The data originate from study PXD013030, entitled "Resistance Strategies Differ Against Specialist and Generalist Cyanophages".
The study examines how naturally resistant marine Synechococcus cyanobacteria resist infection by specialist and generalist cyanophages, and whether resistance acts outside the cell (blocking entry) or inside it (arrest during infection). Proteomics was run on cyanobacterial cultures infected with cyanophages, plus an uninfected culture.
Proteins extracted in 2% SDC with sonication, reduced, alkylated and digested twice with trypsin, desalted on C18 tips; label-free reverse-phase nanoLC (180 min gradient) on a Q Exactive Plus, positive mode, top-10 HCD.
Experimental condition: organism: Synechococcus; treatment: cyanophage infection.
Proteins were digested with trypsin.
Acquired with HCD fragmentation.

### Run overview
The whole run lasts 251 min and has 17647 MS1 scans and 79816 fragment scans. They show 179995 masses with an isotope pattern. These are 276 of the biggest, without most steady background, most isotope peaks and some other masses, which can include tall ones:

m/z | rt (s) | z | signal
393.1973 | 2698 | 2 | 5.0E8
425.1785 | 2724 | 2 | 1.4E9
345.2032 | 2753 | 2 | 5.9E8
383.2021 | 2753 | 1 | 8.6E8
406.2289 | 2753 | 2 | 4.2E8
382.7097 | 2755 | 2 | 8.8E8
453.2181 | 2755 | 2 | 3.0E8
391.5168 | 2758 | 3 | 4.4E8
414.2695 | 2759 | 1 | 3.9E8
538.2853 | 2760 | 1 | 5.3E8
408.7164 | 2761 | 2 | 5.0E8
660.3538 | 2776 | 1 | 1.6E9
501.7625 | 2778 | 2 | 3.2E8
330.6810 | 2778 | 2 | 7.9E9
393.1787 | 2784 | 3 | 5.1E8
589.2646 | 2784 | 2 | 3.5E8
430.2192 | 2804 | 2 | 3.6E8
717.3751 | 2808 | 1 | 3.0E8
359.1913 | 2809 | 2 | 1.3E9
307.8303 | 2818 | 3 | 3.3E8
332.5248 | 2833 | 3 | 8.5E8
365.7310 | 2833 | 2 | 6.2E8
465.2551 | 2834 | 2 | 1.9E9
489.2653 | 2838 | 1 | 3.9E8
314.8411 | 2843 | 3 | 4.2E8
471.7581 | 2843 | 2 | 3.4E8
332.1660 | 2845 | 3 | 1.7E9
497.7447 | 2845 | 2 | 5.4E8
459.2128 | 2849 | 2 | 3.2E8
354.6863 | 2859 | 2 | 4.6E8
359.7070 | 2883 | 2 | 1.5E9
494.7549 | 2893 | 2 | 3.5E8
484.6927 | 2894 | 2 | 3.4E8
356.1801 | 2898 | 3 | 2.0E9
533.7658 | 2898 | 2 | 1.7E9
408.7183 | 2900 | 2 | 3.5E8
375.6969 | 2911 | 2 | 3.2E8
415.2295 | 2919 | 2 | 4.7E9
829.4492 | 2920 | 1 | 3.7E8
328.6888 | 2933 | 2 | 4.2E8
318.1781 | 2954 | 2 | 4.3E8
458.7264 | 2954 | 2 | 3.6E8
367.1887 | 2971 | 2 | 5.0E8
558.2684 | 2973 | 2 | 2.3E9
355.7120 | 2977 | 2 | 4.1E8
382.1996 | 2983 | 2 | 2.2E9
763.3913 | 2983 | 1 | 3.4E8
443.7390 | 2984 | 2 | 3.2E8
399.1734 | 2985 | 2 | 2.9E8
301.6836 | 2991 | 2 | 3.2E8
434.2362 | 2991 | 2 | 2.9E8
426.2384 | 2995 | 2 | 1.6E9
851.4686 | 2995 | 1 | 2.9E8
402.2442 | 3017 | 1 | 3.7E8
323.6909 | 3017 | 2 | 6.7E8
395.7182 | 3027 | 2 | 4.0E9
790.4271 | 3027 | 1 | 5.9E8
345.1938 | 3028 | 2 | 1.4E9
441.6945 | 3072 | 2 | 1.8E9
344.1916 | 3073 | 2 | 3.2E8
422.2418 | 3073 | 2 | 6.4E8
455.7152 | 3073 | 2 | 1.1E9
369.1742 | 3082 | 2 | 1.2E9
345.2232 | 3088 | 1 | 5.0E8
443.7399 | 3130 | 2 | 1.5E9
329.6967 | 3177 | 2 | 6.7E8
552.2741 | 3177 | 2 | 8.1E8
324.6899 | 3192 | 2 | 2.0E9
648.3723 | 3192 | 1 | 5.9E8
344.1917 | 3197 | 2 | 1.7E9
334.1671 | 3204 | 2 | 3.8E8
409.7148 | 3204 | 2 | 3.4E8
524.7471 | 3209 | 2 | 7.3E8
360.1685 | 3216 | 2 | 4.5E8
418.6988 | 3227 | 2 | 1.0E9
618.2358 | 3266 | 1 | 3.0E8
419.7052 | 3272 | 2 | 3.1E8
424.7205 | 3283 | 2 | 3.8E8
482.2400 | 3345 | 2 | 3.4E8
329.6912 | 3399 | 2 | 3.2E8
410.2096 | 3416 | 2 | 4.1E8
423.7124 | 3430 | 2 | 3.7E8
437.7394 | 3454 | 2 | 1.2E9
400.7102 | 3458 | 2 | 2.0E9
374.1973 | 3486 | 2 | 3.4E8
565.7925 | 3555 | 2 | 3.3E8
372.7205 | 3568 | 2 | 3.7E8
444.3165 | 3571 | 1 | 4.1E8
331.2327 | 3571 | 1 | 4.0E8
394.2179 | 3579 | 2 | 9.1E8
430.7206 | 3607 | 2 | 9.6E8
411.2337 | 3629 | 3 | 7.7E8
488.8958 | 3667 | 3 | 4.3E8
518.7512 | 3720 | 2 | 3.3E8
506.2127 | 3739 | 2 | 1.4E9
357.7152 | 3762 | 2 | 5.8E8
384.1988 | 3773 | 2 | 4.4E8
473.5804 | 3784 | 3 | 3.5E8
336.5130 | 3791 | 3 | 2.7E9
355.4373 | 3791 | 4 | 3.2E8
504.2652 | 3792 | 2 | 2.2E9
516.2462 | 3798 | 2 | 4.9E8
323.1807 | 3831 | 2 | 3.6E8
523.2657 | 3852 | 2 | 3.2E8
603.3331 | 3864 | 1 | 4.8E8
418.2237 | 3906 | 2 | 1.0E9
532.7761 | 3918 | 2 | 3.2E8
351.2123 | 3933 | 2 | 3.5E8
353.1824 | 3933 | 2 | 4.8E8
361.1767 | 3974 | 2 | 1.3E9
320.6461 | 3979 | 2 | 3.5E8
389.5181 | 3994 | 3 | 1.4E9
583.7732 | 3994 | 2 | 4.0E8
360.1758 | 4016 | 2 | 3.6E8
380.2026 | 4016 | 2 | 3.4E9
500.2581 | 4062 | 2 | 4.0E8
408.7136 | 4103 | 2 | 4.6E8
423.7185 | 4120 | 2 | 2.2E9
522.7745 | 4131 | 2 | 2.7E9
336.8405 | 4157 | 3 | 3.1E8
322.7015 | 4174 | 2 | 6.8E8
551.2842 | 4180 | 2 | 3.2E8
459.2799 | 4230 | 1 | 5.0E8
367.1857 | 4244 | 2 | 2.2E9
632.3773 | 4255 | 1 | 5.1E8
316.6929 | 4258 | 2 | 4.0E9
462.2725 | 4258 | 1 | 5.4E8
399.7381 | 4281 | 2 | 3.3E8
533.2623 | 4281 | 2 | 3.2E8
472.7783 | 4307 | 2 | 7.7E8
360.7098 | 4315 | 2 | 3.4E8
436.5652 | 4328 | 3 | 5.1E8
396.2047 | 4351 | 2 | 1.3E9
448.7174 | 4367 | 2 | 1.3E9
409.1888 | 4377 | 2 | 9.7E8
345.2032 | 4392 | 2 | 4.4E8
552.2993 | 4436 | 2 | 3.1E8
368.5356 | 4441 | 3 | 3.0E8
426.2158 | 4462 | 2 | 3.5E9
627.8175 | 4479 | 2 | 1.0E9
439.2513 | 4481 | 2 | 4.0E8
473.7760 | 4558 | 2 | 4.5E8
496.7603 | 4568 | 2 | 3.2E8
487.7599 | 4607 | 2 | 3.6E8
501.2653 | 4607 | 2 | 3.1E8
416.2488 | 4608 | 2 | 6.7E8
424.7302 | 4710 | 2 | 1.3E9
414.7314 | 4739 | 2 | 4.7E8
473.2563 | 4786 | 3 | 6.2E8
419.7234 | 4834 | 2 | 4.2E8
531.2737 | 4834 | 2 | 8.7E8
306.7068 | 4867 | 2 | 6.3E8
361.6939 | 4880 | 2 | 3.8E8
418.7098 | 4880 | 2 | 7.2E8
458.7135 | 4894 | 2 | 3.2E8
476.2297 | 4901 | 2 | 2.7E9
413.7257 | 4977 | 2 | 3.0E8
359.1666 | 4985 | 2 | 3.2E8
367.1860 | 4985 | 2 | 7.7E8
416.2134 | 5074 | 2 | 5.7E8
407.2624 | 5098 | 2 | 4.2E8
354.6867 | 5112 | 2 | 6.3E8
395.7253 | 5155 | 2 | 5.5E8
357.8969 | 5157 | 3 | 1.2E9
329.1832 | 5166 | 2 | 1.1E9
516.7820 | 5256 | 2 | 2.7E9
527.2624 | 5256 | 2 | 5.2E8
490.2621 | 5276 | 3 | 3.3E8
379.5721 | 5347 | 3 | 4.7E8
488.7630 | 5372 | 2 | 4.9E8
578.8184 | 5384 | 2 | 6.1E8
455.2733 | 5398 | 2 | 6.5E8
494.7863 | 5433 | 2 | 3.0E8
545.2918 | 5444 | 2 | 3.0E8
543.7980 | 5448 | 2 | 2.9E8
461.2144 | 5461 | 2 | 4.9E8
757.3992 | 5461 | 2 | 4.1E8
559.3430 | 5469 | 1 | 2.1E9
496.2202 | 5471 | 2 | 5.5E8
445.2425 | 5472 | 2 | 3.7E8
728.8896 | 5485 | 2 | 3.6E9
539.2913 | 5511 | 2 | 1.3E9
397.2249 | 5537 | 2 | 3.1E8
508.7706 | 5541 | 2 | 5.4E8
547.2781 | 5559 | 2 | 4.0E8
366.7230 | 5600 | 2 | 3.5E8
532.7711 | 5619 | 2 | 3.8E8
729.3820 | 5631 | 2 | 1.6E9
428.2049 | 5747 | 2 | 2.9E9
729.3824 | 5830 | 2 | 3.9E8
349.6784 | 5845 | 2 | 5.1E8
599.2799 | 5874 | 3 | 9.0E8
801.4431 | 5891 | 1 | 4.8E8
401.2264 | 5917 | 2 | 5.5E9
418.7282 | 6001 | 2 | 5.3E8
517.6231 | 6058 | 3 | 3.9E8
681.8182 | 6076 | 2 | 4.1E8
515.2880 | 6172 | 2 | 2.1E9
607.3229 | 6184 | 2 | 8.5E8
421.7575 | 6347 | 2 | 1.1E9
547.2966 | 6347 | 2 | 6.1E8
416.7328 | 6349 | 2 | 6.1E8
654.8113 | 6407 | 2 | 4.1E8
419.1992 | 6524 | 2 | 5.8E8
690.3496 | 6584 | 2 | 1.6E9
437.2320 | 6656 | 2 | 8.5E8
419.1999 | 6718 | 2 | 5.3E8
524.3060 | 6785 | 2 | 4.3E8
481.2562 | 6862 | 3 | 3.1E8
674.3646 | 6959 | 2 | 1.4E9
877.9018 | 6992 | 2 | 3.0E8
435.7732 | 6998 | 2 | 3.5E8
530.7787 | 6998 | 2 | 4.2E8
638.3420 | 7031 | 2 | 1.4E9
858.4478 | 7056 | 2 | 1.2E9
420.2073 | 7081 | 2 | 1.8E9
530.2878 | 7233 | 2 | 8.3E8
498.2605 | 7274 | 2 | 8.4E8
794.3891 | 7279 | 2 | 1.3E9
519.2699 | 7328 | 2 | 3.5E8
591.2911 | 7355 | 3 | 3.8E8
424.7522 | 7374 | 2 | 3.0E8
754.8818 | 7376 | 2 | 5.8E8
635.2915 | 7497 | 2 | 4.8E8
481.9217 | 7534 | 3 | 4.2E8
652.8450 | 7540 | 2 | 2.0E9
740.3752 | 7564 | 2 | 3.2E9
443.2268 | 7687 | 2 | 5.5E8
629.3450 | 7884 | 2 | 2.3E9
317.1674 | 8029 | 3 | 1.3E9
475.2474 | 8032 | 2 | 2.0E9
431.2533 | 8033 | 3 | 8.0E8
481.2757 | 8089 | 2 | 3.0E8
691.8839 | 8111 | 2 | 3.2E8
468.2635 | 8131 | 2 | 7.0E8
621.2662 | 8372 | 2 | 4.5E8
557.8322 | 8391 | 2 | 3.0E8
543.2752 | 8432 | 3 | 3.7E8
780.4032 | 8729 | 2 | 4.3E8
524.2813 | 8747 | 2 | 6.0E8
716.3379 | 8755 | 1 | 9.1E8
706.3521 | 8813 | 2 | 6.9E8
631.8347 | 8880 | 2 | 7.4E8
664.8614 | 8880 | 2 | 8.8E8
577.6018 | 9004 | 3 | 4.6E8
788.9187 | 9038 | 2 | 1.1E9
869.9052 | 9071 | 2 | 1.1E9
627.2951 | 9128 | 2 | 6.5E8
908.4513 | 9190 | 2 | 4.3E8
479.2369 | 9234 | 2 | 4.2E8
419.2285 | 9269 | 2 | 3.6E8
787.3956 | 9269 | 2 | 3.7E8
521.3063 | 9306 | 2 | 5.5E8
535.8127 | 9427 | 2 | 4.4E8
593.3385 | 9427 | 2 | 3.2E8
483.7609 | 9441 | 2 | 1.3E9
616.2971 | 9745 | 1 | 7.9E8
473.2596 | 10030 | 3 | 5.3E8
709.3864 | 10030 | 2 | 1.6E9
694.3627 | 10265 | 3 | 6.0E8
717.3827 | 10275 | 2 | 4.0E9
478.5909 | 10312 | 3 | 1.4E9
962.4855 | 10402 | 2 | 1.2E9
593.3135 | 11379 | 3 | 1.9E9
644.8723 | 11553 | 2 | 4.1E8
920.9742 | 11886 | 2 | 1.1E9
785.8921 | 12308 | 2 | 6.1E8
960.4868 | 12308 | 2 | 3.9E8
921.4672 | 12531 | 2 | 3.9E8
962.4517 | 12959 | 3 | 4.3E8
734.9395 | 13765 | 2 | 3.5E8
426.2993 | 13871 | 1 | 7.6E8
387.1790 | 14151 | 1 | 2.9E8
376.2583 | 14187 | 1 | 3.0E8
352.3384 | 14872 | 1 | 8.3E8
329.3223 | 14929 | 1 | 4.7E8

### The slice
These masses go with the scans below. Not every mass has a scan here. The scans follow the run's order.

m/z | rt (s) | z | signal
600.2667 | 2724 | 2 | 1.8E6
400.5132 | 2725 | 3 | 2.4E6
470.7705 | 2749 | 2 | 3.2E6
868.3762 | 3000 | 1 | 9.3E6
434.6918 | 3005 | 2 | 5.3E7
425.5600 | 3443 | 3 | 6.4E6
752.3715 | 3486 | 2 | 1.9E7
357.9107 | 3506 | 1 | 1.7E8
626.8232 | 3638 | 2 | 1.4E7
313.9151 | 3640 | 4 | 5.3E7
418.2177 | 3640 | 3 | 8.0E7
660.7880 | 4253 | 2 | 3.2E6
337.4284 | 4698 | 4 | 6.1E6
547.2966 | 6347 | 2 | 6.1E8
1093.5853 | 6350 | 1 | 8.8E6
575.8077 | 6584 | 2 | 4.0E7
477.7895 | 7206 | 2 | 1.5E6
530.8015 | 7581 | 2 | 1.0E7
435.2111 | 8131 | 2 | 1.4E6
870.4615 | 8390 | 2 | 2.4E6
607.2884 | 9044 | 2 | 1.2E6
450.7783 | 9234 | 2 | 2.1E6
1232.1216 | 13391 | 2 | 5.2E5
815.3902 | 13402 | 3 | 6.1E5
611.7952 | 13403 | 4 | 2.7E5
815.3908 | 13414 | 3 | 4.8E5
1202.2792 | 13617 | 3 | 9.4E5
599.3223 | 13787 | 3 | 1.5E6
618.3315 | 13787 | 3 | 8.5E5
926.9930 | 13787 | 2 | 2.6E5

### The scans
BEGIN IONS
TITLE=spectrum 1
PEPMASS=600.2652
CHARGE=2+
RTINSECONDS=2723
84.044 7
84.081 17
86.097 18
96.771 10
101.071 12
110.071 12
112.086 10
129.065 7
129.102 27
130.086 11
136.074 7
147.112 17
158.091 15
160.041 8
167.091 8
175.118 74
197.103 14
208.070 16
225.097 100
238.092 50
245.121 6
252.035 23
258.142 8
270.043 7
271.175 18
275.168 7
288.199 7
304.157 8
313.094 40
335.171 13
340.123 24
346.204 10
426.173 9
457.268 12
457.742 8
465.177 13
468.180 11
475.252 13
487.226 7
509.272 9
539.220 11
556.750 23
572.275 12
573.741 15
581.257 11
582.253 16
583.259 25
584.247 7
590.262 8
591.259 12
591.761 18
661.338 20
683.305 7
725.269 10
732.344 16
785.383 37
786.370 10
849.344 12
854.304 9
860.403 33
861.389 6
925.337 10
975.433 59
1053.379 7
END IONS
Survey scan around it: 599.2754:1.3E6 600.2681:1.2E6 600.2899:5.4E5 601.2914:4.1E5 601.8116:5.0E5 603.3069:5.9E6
Matches:
  SHDGAAADEAQK [confident, 99%]
Peak assignments: 84.044 = E-H2O immonium, 84.081 = K-NH3 immonium, 101.071 = Q immonium, 110.071 = H immonium, 129.065 = int. GA, 129.102 = y1-H2O, 130.086 = y1-NH3, 147.112 = y1, 197.103 = a2, 225.097 = b2, 258.142 = y2-NH3, 275.168 = y2, 340.123 = b3, 346.204 = y3, 468.180 = b5, 475.252 = y4, 539.220 = b6, 556.750 = y11 2+, 591.259 = precursor-H2O 2+, 591.761 = precursor-NH3 2+, 725.269 = b8, 732.344 = y7, 785.383 = y8-H2O, 786.370 = y8-NH3, 860.403 = y9, 975.433 = y10

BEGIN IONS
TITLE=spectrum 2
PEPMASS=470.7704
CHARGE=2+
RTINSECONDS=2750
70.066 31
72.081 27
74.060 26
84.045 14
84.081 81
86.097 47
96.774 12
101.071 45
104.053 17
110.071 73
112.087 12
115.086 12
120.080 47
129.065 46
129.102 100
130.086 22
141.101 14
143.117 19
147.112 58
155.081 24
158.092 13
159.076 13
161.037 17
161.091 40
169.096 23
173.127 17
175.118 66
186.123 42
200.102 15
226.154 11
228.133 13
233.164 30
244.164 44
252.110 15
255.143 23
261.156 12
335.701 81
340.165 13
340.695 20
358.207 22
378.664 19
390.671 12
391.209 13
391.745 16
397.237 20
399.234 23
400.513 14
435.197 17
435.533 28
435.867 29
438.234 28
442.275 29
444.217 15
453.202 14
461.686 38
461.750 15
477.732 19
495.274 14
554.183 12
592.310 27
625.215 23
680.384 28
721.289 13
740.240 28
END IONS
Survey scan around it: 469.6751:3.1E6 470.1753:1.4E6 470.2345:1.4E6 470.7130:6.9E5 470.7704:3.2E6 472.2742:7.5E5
Matches:
  FLK(cam)HNPK [likely, 70%]
  other [unlikely, 30%]
Peak assignments: 70.066 = P immonium, 84.081 = K-NH3 immonium, 86.097 = L/I immonium, 110.071 = H immonium, 120.080 = F immonium, 129.102 = y1-H2O, 130.086 = y1-NH3, 147.112 = y1, 226.154 = y2-H2O, 233.164 = a2, 244.164 = y2, 261.156 = b2, 340.695 = y5 2+, 358.207 = y3, 397.237 = y6 2+, 495.274 = y4, 680.384 = y5

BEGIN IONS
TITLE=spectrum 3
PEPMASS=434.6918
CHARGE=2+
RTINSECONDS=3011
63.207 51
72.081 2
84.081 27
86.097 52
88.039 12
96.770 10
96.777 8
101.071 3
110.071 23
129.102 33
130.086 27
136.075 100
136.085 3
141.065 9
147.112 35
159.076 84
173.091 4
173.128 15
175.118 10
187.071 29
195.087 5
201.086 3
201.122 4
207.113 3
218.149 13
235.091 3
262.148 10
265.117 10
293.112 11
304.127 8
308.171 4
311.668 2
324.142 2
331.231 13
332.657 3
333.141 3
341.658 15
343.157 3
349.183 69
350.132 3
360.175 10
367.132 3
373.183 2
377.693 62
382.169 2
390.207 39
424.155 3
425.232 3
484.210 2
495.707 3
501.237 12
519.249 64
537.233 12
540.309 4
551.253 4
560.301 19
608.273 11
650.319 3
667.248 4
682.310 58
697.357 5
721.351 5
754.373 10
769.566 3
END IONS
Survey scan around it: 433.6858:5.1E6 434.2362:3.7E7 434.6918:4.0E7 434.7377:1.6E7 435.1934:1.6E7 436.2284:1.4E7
Matches:
  DAYEQSR [confident, 99%]
Peak assignments: 88.039 = a1, 101.071 = Q immonium, 136.075 = Y immonium, 159.076 = a2, 175.118 = y1, 187.071 = b2, 262.148 = y2, 265.117 = int. YE-CO, 293.112 = int. YE, 332.657 = y5-H2O 2+, 333.141 = y5-NH3 2+, 341.658 = y5 2+, 350.132 = b3, 373.183 = y3-NH3, 390.207 = y3, 501.237 = y4-H2O, 519.249 = y4, 682.310 = y5
Likely also present: LGHNDLAK, 2+, precursor 434.24. Ions: 147.112 = y1, 218.149 = y2, 308.171 = b3, 331.231 = y3, 560.301 = y5, 650.319 = b6, 697.357 = y6, 754.373 = y7

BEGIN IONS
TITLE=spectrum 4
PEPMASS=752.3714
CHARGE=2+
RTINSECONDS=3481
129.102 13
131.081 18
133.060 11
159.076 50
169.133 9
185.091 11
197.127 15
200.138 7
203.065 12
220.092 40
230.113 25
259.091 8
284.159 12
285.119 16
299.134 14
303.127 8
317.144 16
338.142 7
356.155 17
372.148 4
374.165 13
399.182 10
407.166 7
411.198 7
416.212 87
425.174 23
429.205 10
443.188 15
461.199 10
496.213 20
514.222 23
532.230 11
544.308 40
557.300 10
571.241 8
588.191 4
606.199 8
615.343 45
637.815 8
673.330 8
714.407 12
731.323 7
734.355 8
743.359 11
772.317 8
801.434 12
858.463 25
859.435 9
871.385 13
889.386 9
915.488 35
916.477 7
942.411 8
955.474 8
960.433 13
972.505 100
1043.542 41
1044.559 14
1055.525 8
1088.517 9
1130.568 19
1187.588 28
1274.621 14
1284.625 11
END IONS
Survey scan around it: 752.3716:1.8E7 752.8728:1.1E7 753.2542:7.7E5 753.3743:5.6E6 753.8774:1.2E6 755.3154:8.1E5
Matches:
  SAASGSAGGGSVAKPVSN [confident, 99%]
Peak assignments: 131.081 = a2, 133.060 = y1, 159.076 = b2, 169.133 = int. PV-CO, 197.127 = int. PV, 200.138 = int. AK, 203.065 = y2-NH3, 220.092 = y2, 230.113 = b3, 284.159 = int. PVS, 299.134 = b4-H2O, 303.127 = int. ASGS, 317.144 = b4, 356.155 = b5-H2O, 374.165 = b5, 399.182 = y4-NH3, 416.212 = y4, 443.188 = b6-H2O, 461.199 = b6, 514.222 = b7-H2O, 532.230 = b7, 544.308 = y5, 571.241 = b8-H2O, 615.343 = y6, 637.815 = y15 2+, 673.330 = y16 2+, 714.407 = y7, 743.359 = precursor-H2O 2+, 772.317 = b11-H2O, 801.434 = y8, 858.463 = y9, 871.385 = b12-H2O, 889.386 = b12, 915.488 = y10, 942.411 = b13-H2O, 955.474 = y11-NH3, 960.433 = b13, 972.505 = y11, 1043.542 = y12, 1088.517 = b14, 1130.568 = y13, 1187.588 = y14, 1274.621 = y15

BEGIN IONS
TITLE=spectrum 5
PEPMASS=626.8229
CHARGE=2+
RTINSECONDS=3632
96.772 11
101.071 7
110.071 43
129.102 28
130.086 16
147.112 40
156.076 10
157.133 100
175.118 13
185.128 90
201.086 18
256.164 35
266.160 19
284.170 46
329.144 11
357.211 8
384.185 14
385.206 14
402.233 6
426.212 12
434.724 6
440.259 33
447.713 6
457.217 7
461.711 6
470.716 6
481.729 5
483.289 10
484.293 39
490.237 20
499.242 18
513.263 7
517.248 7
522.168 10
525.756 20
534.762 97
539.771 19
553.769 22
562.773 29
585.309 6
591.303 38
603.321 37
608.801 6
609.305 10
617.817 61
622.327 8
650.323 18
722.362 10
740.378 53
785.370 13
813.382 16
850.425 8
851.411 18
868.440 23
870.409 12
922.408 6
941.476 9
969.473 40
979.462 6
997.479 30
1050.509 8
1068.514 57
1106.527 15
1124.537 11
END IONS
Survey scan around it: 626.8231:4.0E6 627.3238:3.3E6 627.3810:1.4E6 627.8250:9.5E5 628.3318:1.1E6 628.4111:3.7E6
Matches:
  ALAEQHYGVHK [confident, 99%]
Peak assignments: 101.071 = Q immonium, 110.071 = H immonium, 129.102 = y1-H2O, 130.086 = y1-NH3, 147.112 = y1, 157.133 = a2, 185.128 = b2, 201.086 = int. AE, 256.164 = b3, 266.160 = y2-H2O, 284.170 = y2, 329.144 = int. AEQ, 357.211 = a4, 385.206 = b4, 426.212 = y7-NH3 2+, 434.724 = y7 2+, 440.259 = y4, 457.217 = int. HYGV, 490.237 = y8-H2O 2+, 499.242 = y8 2+, 513.263 = b5, 525.756 = y9-H2O 2+, 534.762 = y9 2+, 553.769 = b10 2+, 591.303 = y10 2+, 603.321 = y5, 617.817 = precursor-H2O 2+, 622.327 = a6, 650.323 = b6, 740.378 = y6, 813.382 = b7, 851.411 = y7-NH3, 868.440 = y7, 870.409 = b8, 941.476 = a9, 969.473 = b9, 979.462 = y8-H2O, 997.479 = y8, 1050.509 = y9-H2O, 1068.514 = y9, 1106.527 = b10

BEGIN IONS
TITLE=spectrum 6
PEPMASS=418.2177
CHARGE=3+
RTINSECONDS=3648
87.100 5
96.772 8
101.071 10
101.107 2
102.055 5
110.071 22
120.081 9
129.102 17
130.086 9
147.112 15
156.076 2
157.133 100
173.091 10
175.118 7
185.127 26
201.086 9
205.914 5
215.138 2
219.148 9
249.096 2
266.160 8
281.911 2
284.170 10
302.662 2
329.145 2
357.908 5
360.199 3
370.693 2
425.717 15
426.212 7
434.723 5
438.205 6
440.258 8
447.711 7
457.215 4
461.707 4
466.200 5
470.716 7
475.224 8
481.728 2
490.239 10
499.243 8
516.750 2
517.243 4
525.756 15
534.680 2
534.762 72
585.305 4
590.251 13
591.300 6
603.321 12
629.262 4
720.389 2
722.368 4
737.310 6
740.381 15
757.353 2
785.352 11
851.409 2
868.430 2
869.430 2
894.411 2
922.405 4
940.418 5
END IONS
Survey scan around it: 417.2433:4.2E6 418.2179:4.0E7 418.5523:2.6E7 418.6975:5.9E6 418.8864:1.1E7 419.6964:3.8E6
The same neutral mass as scan 5, at another charge and at about the same time. Shared peaks include scan 5's y4, y5, y6, y7, y7 2+, y8 2+, y9 2+ and y10 2+.
Matches:
  ALAEQHYGVHK [confident, 99%]
Peak assignments: 101.071 = Q immonium, 101.107 = K immonium, 102.055 = E immonium, 110.071 = H immonium, 129.102 = y1-H2O, 130.086 = y1-NH3, 147.112 = y1, 157.133 = a2, 173.091 = int. AE-CO, 185.127 = b2, 201.086 = int. AE, 266.160 = y2-H2O, 284.170 = y2, 329.145 = int. AEQ, 370.693 = y6 2+, 426.212 = y7-NH3 2+, 434.723 = y7 2+, 440.258 = y4, 457.215 = int. HYGV, 466.200 = int. AEQH, 490.239 = y8-H2O 2+, 499.243 = y8 2+, 525.756 = y9-H2O 2+, 534.762 = y9 2+, 591.300 = y10 2+, 603.321 = y5, 740.381 = y6, 851.409 = y7-NH3, 868.430 = y7, 869.430 = y7 isotope

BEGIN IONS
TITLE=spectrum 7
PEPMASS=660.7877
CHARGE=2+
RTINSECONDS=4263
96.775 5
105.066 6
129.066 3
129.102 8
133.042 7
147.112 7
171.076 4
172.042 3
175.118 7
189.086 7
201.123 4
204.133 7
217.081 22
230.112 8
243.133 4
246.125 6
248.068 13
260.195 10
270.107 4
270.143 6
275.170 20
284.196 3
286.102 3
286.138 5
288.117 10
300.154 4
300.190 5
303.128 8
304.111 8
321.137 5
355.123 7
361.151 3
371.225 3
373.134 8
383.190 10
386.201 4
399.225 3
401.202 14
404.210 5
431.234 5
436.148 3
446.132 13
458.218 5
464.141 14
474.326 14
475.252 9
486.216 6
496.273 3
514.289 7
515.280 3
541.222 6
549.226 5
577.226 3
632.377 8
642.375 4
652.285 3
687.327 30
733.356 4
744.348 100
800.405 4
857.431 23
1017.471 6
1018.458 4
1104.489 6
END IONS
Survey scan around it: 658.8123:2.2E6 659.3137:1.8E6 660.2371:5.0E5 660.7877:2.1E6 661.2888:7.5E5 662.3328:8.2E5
Matches:
  TDSC(cam)IGPDAE(cam)AK [unlikely, 35%]
  TDSC(cam)IGPDAEAK(cam) [unlikely, 20%]
  other [possible, 45%]
Peak assignments (top candidate): 129.102 = y1-H2O, 133.042 = C(cam) immonium, 147.112 = y1, 189.086 = a2, 201.123 = y2-NH3, 217.081 = b2, 248.068 = int. SC(cam), 270.107 = int. GPD, 286.102 = b3-H2O, 304.111 = b3, 355.123 = int. DAE(cam)-H2O, 361.151 = int. SC(cam)I, 373.134 = int. DAE(cam), 383.190 = int. IGPD, 386.201 = y3-H2O, 404.210 = y3, 436.148 = a4, 446.132 = b4-H2O, 458.218 = y4-NH3, 464.141 = b4, 475.252 = y4, 541.222 = int. PDAE(cam)A, 577.226 = b5, 687.327 = y6, 744.348 = y7, 857.431 = y8, 1104.489 = y10

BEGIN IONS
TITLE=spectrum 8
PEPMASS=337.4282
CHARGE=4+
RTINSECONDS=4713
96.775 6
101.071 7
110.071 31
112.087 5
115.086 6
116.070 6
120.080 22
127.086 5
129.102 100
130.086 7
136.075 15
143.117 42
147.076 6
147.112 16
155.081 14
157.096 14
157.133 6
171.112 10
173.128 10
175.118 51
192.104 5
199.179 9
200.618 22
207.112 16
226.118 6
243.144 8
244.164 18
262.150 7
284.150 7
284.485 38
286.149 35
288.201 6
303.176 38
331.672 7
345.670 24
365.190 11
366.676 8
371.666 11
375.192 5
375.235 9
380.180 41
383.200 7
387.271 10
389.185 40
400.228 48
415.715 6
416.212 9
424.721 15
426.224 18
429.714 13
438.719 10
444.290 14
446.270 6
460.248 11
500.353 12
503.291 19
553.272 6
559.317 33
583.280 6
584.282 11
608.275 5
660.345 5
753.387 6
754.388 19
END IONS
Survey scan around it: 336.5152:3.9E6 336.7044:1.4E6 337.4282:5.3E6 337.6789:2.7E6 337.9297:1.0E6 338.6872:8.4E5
Matches:
  KNYFHSVAPQR [confident, 99%]
Peak assignments: 101.071 = Q immonium, 110.071 = H immonium, 112.087 = R-NH3 immonium, 120.080 = F immonium, 136.075 = Y immonium, 143.117 = int. VA-CO, 171.112 = int. VA, 175.118 = y1, 192.104 = y3-NH3 2+, 200.618 = y3 2+, 226.118 = b2-NH3, 243.144 = b2, 286.149 = y2-NH3, 303.176 = y2, 345.670 = b5 2+, 380.180 = b6-H2O 2+, 383.200 = y3-NH3, 389.185 = b6 2+, 400.228 = y3, 429.714 = b7-H2O 2+, 438.719 = b7 2+, 553.272 = b4

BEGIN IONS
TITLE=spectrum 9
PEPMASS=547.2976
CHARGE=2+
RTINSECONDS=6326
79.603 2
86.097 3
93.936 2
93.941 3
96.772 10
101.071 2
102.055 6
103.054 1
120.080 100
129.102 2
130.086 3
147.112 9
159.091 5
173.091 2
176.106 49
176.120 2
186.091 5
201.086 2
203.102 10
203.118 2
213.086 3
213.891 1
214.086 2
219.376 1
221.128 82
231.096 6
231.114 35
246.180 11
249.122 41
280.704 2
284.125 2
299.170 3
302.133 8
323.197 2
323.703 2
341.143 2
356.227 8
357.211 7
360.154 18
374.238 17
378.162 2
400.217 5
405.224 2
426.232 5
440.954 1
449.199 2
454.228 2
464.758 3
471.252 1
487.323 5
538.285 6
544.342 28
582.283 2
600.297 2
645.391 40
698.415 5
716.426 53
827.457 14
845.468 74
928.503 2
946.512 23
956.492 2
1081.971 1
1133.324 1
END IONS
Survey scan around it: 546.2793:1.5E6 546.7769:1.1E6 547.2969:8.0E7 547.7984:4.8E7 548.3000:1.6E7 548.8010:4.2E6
Matches:
  FTEATGIQVK [confident, 99%]
Peak assignments: 86.097 = L/I immonium, 101.071 = Q immonium, 102.055 = E immonium, 120.080 = F immonium, 129.102 = y1-H2O, 130.086 = y1-NH3, 147.112 = y1, 173.091 = int. AT, 201.086 = int. EA, 203.102 = int. TE-CO, 213.086 = int. TE-H2O, 221.128 = a2, 231.096 = int. TE, 231.114 = b2-H2O, 246.180 = y2, 249.122 = b2, 284.125 = int. TEA-H2O, 299.170 = int. GIQ, 302.133 = int. TEA, 323.197 = y6 2+, 356.227 = y3-H2O, 357.211 = y3-NH3, 360.154 = b3-H2O, 374.238 = y3, 378.162 = b3, 400.217 = int. TGIQ, 449.199 = b4, 464.758 = y9-H2O 2+, 487.323 = y4, 538.285 = precursor-H2O 2+, 544.342 = y5, 645.391 = y6, 698.415 = y7-H2O, 716.426 = y7, 827.457 = y8-H2O, 845.468 = y8, 928.503 = y9-H2O, 946.512 = y9

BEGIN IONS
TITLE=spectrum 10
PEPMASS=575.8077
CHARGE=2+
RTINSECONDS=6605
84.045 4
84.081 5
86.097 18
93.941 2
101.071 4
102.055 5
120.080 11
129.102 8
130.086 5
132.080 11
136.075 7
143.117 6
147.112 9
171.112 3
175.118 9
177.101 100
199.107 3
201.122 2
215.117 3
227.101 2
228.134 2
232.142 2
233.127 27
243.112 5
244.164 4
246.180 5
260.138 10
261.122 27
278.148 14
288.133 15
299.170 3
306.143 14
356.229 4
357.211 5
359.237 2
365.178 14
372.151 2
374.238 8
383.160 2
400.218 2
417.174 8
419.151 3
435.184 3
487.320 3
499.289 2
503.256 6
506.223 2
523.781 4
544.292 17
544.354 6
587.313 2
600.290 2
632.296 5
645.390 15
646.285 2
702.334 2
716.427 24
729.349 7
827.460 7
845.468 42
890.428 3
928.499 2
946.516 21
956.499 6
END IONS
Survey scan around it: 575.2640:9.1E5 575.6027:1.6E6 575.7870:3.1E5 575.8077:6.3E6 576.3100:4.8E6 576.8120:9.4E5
Compared with scan 9, this peptide measures about 57.02 Da heavier. Recurring here: that scan's y1, y2, y3, y4, y6, y7, y8 and y9. Moved by the same mass: scan 9's b2 to 306.143, b3 to 435.184, b4 to 506.223.
Matches:
  (cam)-FTEATGIQVK [likely, 80%]
  other [unlikely, 20%]
Peak assignments: 84.045 = E-H2O immonium, 84.081 = K-NH3 immonium, 86.097 = L/I immonium, 101.071 = Q immonium, 102.055 = E immonium, 120.080 = F immonium, 129.102 = y1-H2O, 130.086 = y1-NH3, 143.117 = int. GI-CO, 147.112 = y1, 171.112 = int. GI, 177.101 = a1, 228.134 = int. QV, 246.180 = y2, 278.148 = a2, 288.133 = b2-H2O, 299.170 = int. GIQ, 306.143 = b2, 356.229 = y3-H2O, 357.211 = y3-NH3, 374.238 = y3, 400.218 = int. TGIQ, 417.174 = b3-H2O, 435.184 = b3, 487.320 = y4, 506.223 = b4, 645.390 = y6, 646.285 = b6-H2O, 716.427 = y7, 827.460 = y8-H2O, 845.468 = y8, 928.499 = y9-H2O, 946.516 = y9

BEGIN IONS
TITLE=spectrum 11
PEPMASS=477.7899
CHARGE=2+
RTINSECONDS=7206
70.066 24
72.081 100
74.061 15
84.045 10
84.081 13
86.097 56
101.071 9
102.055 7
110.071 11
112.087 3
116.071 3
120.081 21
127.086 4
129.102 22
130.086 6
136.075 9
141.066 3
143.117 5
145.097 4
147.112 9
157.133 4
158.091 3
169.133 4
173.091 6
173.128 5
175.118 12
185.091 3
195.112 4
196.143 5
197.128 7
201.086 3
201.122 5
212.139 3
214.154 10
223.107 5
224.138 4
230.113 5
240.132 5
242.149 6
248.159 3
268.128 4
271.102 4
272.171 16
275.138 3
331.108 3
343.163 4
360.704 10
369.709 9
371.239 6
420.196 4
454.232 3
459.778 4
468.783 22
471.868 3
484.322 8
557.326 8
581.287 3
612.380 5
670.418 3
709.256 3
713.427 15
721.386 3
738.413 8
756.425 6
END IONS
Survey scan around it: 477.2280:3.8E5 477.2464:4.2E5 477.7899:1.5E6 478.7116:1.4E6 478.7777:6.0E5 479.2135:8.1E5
Matches:
  QLTQLVPR [confident, 99%]
Peak assignments: 70.066 = P immonium, 72.081 = V immonium, 74.061 = T immonium, 84.045 = Q-NH3 immonium, 86.097 = L/I immonium, 101.071 = a1, 112.087 = R-NH3 immonium, 158.091 = y1-NH3, 169.133 = int. VP-CO, 175.118 = y1, 197.128 = int. VP, 214.154 = a2, 224.138 = b2-H2O, 230.113 = int. TQ, 242.149 = b2, 272.171 = y2, 371.239 = y3, 454.232 = b4-NH3, 468.783 = precursor-H2O 2+, 484.322 = y4, 612.380 = y5, 713.427 = y6

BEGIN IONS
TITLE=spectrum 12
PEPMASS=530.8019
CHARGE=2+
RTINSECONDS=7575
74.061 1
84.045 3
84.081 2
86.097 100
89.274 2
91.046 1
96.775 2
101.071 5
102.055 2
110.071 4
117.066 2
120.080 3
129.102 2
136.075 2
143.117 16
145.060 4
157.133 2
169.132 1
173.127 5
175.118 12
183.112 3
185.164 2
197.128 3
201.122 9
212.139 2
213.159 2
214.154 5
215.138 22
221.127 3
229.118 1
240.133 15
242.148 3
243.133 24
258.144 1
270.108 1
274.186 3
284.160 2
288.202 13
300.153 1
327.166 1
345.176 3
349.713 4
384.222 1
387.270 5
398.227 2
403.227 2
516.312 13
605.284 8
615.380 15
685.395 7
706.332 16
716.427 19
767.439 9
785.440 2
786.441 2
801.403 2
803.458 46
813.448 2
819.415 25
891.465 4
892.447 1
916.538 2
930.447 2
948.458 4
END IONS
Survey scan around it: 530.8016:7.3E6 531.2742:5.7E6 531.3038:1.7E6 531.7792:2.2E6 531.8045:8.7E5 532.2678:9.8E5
Matches:
  GSISTVELVR [confident, 99%]
Peak assignments: 74.061 = T immonium, 84.045 = E-H2O immonium, 86.097 = L/I immonium, 102.055 = E immonium, 117.066 = a2, 145.060 = b2, 173.127 = int. SI-CO, 175.118 = y1, 183.112 = int. SI-H2O, 185.164 = int. LV-CO, 201.122 = int. SI, 213.159 = int. LV, 229.118 = int. VE, 240.133 = b3-H2O, 258.144 = b3, 274.186 = y2, 327.166 = b4-H2O, 345.176 = b4, 349.713 = y6-H2O 2+, 387.270 = y3, 516.312 = y4, 615.380 = y5, 716.427 = y6, 803.458 = y7, 916.538 = y8
Likely also present: LELTSDDLR, 2+, precursor 531.27. Ions: 243.133 = b2, 288.202 = y2, 403.227 = y3, 605.284 = y5, 706.332 = y6, 819.415 = y7, 948.458 = y8

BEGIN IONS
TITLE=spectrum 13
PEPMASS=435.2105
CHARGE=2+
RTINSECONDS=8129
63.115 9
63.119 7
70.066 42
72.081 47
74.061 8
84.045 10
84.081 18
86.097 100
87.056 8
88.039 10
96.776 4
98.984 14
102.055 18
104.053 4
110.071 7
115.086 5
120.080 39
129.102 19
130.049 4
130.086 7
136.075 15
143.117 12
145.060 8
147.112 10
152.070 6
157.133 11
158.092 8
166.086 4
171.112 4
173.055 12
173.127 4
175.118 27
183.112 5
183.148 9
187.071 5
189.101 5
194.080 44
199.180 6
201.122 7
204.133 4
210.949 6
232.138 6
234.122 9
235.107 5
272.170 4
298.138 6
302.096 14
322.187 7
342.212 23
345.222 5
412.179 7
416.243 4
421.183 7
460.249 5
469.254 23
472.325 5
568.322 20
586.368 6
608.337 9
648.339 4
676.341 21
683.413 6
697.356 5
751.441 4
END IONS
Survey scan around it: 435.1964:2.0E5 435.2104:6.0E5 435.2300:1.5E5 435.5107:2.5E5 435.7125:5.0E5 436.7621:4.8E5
Matches:
  DGEVFFR [confident, 99%]
Peak assignments: 72.081 = V immonium, 84.045 = E-H2O immonium, 88.039 = a1, 102.055 = E immonium, 120.080 = F immonium, 145.060 = a2, 158.092 = y1-NH3, 173.055 = b2, 175.118 = y1, 302.096 = b3, 322.187 = y2, 469.254 = y3, 568.322 = y4

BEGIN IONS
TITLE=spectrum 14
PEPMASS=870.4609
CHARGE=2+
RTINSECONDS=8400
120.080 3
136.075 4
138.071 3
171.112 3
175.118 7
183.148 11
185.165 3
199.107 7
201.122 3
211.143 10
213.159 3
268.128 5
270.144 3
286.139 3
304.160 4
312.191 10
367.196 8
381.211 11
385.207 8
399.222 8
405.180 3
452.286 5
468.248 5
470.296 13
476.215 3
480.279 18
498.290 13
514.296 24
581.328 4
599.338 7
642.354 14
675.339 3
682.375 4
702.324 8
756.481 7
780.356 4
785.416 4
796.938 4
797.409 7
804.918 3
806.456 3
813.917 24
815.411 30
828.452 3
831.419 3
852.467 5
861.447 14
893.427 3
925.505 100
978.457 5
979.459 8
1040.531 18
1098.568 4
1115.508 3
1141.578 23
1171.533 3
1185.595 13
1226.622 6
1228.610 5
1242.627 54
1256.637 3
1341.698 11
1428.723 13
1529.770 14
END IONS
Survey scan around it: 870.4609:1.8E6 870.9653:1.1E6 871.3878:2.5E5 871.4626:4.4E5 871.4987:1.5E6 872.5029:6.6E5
Matches:
  LPTSVTTDPSVQPLRE [confident, 99%]
Peak assignments: 171.112 = int. PT-CO, 183.148 = a2, 199.107 = int. PT, 201.122 = int. VT, 211.143 = b2, 268.128 = int. PTS-H2O, 286.139 = int. PTS, 304.160 = y2, 312.191 = b3, 381.211 = b4-H2O, 385.207 = int. PTSV, 399.222 = b4, 470.296 = a5, 480.279 = b5-H2O, 498.290 = b5, 514.296 = y4, 581.328 = b6-H2O, 599.338 = b6, 642.354 = y5, 682.375 = b7-H2O, 796.938 = b15 2+, 804.918 = y15-H2O 2+, 813.917 = y15 2+, 815.411 = b8, 828.452 = y7, 861.447 = precursor-H2O 2+, 925.505 = y8, 1040.531 = y9, 1098.568 = b11, 1141.578 = y10, 1226.622 = b12, 1242.627 = y11, 1341.698 = y12, 1428.723 = y13, 1529.770 = y14

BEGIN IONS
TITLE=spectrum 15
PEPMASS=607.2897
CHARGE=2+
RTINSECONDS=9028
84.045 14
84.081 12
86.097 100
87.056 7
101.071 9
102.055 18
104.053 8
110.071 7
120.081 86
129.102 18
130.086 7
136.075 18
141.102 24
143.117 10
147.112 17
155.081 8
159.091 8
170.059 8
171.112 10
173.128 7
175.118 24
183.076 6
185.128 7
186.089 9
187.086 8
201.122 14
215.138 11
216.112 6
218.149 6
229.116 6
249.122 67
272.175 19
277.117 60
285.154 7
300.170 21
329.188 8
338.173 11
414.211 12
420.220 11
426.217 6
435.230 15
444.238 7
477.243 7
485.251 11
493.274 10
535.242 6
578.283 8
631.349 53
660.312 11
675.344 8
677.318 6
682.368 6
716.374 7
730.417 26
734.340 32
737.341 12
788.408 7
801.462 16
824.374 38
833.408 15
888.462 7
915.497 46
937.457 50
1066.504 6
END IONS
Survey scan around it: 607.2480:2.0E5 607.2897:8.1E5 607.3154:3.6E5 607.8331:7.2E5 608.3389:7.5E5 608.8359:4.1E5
Matches:
  FELSEDFQAK [confident, 99%]
Peak assignments: 84.045 = E-H2O immonium, 84.081 = K-NH3 immonium, 86.097 = L/I immonium, 101.071 = Q immonium, 102.055 = E immonium, 120.081 = F immonium, 129.102 = y1-H2O, 130.086 = y1-NH3, 147.112 = y1, 201.122 = y2-NH3, 218.149 = y2, 249.122 = a2, 277.117 = b2, 493.274 = y4, 737.341 = y6, 824.374 = y7, 937.457 = y8, 1066.504 = y9
Likely also present: LWNAVGATLNR, 2+, precursor 607.83. Ions: 175.118 = y1, 300.170 = b2, 414.211 = b3, 485.251 = b4, 631.349 = y6, 730.417 = y7, 915.497 = y9

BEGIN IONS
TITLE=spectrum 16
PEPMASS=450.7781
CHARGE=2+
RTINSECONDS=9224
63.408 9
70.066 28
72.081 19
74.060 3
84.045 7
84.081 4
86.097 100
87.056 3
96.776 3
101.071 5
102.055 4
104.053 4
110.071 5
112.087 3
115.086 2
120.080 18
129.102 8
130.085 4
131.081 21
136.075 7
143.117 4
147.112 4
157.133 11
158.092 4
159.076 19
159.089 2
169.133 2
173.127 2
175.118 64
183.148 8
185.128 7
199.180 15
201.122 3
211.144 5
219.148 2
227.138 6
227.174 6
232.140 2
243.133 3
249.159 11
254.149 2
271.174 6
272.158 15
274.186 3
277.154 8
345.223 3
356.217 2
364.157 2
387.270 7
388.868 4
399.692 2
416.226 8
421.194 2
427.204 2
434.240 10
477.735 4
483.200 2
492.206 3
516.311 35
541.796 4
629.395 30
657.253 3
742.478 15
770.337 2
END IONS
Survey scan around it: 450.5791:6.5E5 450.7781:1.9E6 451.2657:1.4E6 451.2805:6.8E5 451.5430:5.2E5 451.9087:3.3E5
Matches:
  SALIELVR [confident, 99%]
Peak assignments: 72.081 = V immonium, 84.045 = E-H2O immonium, 86.097 = L/I immonium, 102.055 = E immonium, 112.087 = R-NH3 immonium, 131.081 = a2, 157.133 = int. AL-CO, 158.092 = y1-NH3, 159.076 = b2, 175.118 = y1, 185.128 = int. AL, 199.180 = int. LI-CO, 227.174 = int. LI, 243.133 = int. IE, 254.149 = b3-H2O, 272.158 = b3, 274.186 = y2, 356.217 = int. LIE, 387.270 = y3, 516.311 = y4, 629.395 = y5, 742.478 = y6

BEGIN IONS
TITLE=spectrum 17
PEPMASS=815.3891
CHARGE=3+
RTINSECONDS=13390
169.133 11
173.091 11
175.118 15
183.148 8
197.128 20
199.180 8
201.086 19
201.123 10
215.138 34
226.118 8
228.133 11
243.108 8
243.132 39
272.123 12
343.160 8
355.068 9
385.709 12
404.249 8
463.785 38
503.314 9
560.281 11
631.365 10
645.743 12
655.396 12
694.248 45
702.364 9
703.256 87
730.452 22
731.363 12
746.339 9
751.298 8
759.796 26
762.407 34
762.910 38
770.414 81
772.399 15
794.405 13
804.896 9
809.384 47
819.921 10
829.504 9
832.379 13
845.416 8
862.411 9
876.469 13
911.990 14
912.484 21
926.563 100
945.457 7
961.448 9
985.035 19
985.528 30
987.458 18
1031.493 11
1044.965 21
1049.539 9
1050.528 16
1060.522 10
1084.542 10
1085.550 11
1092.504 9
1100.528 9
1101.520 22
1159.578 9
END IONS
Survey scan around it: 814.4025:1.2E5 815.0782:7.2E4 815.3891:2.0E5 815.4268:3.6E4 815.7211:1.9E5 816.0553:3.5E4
Matches:
  ELLDSYDFPGDDIPVVQVSGLK + a calcium ion in place of two protons (+37.947 Da) (site open) [probable, 90%]
Peak assignments: 215.138 = a2, 243.132 = b2, 404.249 = y4, 463.785 = y9 2+, 503.314 = y5, 631.365 = y6, 730.452 = y7, 731.363 = y14 2+, 804.896 = y15 2+, 809.384 = precursor-H2O 3+, 829.504 = y8, 862.411 = y16 2+, 926.563 = y9, 987.458 = y18 2+, 1044.965 = y19 2+, 1092.504 = y20-H2O 2+, 1101.520 = y20 2+

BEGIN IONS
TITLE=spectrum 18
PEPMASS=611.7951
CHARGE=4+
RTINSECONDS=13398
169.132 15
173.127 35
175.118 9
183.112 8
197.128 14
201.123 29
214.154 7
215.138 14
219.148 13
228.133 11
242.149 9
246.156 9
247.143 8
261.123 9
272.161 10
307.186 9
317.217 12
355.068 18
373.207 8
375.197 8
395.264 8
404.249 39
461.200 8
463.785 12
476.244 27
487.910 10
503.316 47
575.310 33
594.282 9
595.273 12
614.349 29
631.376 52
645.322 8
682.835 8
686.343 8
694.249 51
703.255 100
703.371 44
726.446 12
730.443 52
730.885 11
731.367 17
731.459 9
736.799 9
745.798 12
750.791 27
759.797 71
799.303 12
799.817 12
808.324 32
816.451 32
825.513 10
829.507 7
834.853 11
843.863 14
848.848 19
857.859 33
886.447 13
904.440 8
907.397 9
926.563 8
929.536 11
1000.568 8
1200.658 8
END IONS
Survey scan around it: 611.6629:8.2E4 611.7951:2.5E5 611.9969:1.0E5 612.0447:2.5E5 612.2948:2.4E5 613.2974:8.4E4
Matches:
  ELLDSYDFPGDDIPVVQVSGLK + a calcium ion in place of two protons (+37.947 Da) (site open) [possible, 40%]
  other [possible, 60%]
Peak assignments: 215.138 = a2, 307.186 = y6-H2O 2+, 317.217 = y3, 404.249 = y4, 463.785 = y9 2+, 503.316 = y5, 614.349 = y6-NH3, 631.376 = y6, 645.322 = y12-H2O 2+, 682.835 = y13 2+, 730.443 = y7, 731.367 = y14 2+, 829.507 = y8, 926.563 = y9

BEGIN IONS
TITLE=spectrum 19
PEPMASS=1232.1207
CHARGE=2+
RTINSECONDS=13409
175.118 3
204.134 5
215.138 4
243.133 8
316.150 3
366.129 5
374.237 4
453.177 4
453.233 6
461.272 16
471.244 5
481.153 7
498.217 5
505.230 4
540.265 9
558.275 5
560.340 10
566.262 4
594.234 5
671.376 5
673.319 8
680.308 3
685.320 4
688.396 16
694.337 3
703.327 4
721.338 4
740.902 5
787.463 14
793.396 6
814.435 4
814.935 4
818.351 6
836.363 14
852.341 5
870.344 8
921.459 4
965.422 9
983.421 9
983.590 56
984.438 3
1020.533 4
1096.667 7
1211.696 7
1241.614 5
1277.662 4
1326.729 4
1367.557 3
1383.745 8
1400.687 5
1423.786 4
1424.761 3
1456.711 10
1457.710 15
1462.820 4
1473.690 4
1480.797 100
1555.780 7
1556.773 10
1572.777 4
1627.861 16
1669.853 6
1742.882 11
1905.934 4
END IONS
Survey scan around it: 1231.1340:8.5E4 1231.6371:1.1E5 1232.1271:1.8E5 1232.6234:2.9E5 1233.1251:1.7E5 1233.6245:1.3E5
Matches: unidentified

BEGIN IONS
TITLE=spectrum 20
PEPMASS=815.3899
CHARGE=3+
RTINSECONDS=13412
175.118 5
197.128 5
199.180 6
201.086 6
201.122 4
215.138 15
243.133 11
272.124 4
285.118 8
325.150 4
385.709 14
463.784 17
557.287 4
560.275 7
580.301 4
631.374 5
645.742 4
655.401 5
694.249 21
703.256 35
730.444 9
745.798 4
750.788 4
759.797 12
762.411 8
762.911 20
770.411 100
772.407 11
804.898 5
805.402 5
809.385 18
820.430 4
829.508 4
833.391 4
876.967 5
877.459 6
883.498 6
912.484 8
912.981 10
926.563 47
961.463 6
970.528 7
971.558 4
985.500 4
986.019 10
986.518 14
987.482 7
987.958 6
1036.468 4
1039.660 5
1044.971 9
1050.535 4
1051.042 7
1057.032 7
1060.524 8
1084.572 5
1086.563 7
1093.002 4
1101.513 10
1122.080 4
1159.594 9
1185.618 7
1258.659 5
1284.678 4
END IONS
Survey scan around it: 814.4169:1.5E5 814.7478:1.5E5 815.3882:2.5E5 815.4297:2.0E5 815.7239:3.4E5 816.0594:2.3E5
Matches:
  ELLDSYDFPGDDIPVVQVSGLK, carrying a potassium ion in place of a proton (+37.956 Da) at an undetermined site [possible, 40%]
  other [possible, 60%]
Peak assignments: 215.138 = a2, 243.133 = b2, 463.784 = y9 2+, 631.374 = y6, 730.444 = y7, 804.898 = y15 2+, 805.402 = y15 2+ isotope, 809.385 = precursor-H2O 3+, 829.508 = y8, 926.563 = y9, 1036.468 = y19-NH3 2+, 1039.660 = y10, 1044.971 = y19 2+, 1093.002 = y20-NH3 2+, 1101.513 = y20 2+

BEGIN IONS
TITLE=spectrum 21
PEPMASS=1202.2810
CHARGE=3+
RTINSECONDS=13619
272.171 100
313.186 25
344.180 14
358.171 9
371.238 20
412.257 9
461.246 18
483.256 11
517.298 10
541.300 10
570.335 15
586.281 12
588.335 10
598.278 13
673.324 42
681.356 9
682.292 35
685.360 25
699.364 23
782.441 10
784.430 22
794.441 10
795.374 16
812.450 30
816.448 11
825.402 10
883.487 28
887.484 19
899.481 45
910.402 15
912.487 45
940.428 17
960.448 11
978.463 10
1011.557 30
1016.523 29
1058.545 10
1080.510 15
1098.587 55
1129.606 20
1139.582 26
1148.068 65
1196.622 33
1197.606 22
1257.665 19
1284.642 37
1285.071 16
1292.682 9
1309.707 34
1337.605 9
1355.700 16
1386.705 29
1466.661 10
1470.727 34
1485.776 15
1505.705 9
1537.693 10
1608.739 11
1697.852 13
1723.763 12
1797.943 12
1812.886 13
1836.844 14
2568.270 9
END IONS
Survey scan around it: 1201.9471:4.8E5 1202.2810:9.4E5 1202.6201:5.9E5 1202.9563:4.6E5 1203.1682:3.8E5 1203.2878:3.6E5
Matches:
  SAQAVELLAQQGIPATNVDGGIDAWSVQVDQAVPR via the M+1 peak [confident, 98%]
Peak assignments: 272.171 = y2, 313.186 = int. LAQ, 358.171 = b4, 371.238 = y3, 483.256 = int. PATNV, 570.335 = y5, 586.281 = b6, 598.278 = int. PATNVD, 681.356 = b7-H2O, 685.360 = y6, 699.364 = b7, 784.430 = y7, 794.441 = b8-H2O, 812.450 = b8, 883.487 = b9, 912.487 = y8, 1098.587 = y10, 1148.068 = y22 2+, 1196.622 = b12, 1292.682 = b13-NH3, 1309.707 = b13, 1355.700 = y12, 1470.727 = y13, 1697.852 = y16, 1812.886 = y17

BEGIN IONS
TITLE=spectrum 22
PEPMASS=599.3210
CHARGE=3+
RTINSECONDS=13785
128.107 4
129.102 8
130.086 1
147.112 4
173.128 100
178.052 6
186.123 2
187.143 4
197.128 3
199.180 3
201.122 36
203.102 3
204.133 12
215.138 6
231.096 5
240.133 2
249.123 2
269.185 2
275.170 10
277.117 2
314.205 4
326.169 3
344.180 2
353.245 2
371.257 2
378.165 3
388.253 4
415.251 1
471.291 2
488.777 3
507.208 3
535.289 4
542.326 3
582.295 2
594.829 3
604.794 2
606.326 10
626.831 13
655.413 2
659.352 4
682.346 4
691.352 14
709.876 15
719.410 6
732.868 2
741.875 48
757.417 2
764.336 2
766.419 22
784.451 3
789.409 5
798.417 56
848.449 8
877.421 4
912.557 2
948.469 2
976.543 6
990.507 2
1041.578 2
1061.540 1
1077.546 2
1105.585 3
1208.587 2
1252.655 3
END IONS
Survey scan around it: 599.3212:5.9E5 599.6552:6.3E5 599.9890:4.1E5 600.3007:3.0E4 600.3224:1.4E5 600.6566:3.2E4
Matches:
  SLITEFEKELAM(ox)IAGK [confident, 99%]
Peak assignments: 129.102 = y1-H2O, 130.086 = y1-NH3, 147.112 = y1, 173.128 = a2, 186.123 = y2-H2O, 187.143 = int. IT-CO, 197.128 = int. IT-H2O, 201.122 = b2, 203.102 = int. TE-CO, 204.133 = y2, 215.138 = int. IT, 231.096 = int. TE, 249.123 = int. EF-CO, 275.170 = y3, 277.117 = int. EF, 314.205 = b3, 326.169 = int. ITE-H2O, 344.180 = int. ITE, 378.165 = int. TEF, 388.253 = y4, 415.251 = b4, 471.291 = y5-CH4SO, 488.777 = y9 2+, 507.208 = int. TEFE, 535.289 = y5, 542.326 = y6-CH4SO, 594.829 = y11-CH4SO 2+, 606.326 = y6, 626.831 = y11 2+, 655.413 = y7-CH4SO, 659.352 = y12-CH4SO 2+, 682.346 = y12-H2O 2+, 691.352 = y12 2+, 709.876 = y13-CH4SO 2+, 719.410 = y7, 732.868 = y13-H2O 2+, 741.875 = y13 2+, 766.419 = y14-CH4SO 2+, 784.451 = y8-CH4SO, 789.409 = y14-H2O 2+, 798.417 = y14 2+, 848.449 = y8, 976.543 = y9, 1077.546 = b9, 1105.585 = y10, 1252.655 = y11

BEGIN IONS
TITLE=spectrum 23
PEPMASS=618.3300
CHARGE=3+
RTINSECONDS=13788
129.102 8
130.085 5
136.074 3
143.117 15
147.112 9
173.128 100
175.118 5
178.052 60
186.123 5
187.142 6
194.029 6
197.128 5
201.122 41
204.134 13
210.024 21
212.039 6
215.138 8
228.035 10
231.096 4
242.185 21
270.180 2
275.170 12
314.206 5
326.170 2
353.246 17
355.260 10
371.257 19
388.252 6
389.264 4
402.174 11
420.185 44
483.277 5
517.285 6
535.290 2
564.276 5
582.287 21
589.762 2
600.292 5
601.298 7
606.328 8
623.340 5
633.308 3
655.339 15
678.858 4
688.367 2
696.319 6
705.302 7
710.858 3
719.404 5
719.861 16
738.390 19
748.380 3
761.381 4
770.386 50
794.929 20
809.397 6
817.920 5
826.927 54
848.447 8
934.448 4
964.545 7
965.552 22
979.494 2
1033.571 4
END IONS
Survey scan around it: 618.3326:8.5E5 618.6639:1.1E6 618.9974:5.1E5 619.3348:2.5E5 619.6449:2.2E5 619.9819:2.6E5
Compared with scan 22, this peptide measures about 57.03 Da heavier. Shared peaks include that scan's y1, y2, y3, y4, y5, y6, y7 and y8. Moved by the same mass, divided by the ion's charge: that scan's y9 to 1033.571, y9 2+ to 517.285, y11 2+ to 655.339, y12 2+ to 719.861, y13 2+ to 770.386.
Matches:
  SLITEFEK(cam)ELAM(ox)IAGK [probable, 90%]
Peak assignments: 129.102 = y1-H2O, 130.085 = y1-NH3, 147.112 = y1, 173.128 = a2, 186.123 = y2-H2O, 187.142 = int. IT-CO, 197.128 = int. IT-H2O, 201.122 = b2, 204.134 = y2, 215.138 = int. IT, 231.096 = int. TE, 275.170 = y3, 314.206 = b3, 388.252 = y4, 517.285 = y9 2+, 535.290 = y5, 606.328 = y6, 623.340 = y11-CH4SO 2+, 655.339 = y11 2+, 710.858 = y12-H2O 2+, 719.404 = y7, 719.861 = y12 2+, 738.390 = y13-CH4SO 2+, 761.381 = y13-H2O 2+, 770.386 = y13 2+, 794.929 = y14-CH4SO 2+, 817.920 = y14-H2O 2+, 826.927 = y14 2+, 848.447 = y8, 1033.571 = y9

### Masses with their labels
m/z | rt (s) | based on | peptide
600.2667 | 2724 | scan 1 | SHDGAAADEAQK
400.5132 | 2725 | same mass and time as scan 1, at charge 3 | SHDGAAADEAQK
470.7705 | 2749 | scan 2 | FLK(cam)HNPK (uncertain)
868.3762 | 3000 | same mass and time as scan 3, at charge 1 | DAYEQSR
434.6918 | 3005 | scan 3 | DAYEQSR
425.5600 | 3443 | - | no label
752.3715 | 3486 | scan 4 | SAASGSAGGGSVAKPVSN
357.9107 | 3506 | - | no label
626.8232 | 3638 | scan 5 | ALAEQHYGVHK
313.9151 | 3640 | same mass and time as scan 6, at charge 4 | ALAEQHYGVHK
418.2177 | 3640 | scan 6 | ALAEQHYGVHK
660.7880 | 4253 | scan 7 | TDSC(cam)IGPDAE(cam)AK (only a guess)
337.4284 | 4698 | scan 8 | KNYFHSVAPQR
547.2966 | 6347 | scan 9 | FTEATGIQVK
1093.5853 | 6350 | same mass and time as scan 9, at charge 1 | FTEATGIQVK
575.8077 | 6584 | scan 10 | (cam)-FTEATGIQVK (uncertain)
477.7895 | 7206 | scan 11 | QLTQLVPR
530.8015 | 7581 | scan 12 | GSISTVELVR
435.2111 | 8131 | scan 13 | DGEVFFR
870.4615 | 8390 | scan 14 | LPTSVTTDPSVQPLRE
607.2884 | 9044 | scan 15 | FELSEDFQAK
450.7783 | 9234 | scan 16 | SALIELVR
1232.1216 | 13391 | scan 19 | no label
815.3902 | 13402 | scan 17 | ELLDSYDFPGDDIPVVQVSGLK + a calcium ion in place of two protons (+37.947 Da) (site open)
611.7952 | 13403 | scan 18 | ELLDSYDFPGDDIPVVQVSGLK plus a calcium ion in place of two protons (+37.947 Da), site not determined (only a guess)
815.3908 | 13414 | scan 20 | ELLDSYDFPGDDIPVVQVSGLK + a potassium ion in place of a proton (+37.956 Da) (site open) (only a guess)
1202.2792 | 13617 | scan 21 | SAQAVELLAQQGIPATNVDGGIDAWSVQVDQAVPR via the M+1 peak
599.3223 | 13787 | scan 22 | SLITEFEKELAM(ox)IAGK
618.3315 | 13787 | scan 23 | SLITEFEK(cam)ELAM(ox)IAGK
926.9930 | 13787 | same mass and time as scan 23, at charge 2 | SLITEFEK(cam)ELAM(ox)IAGK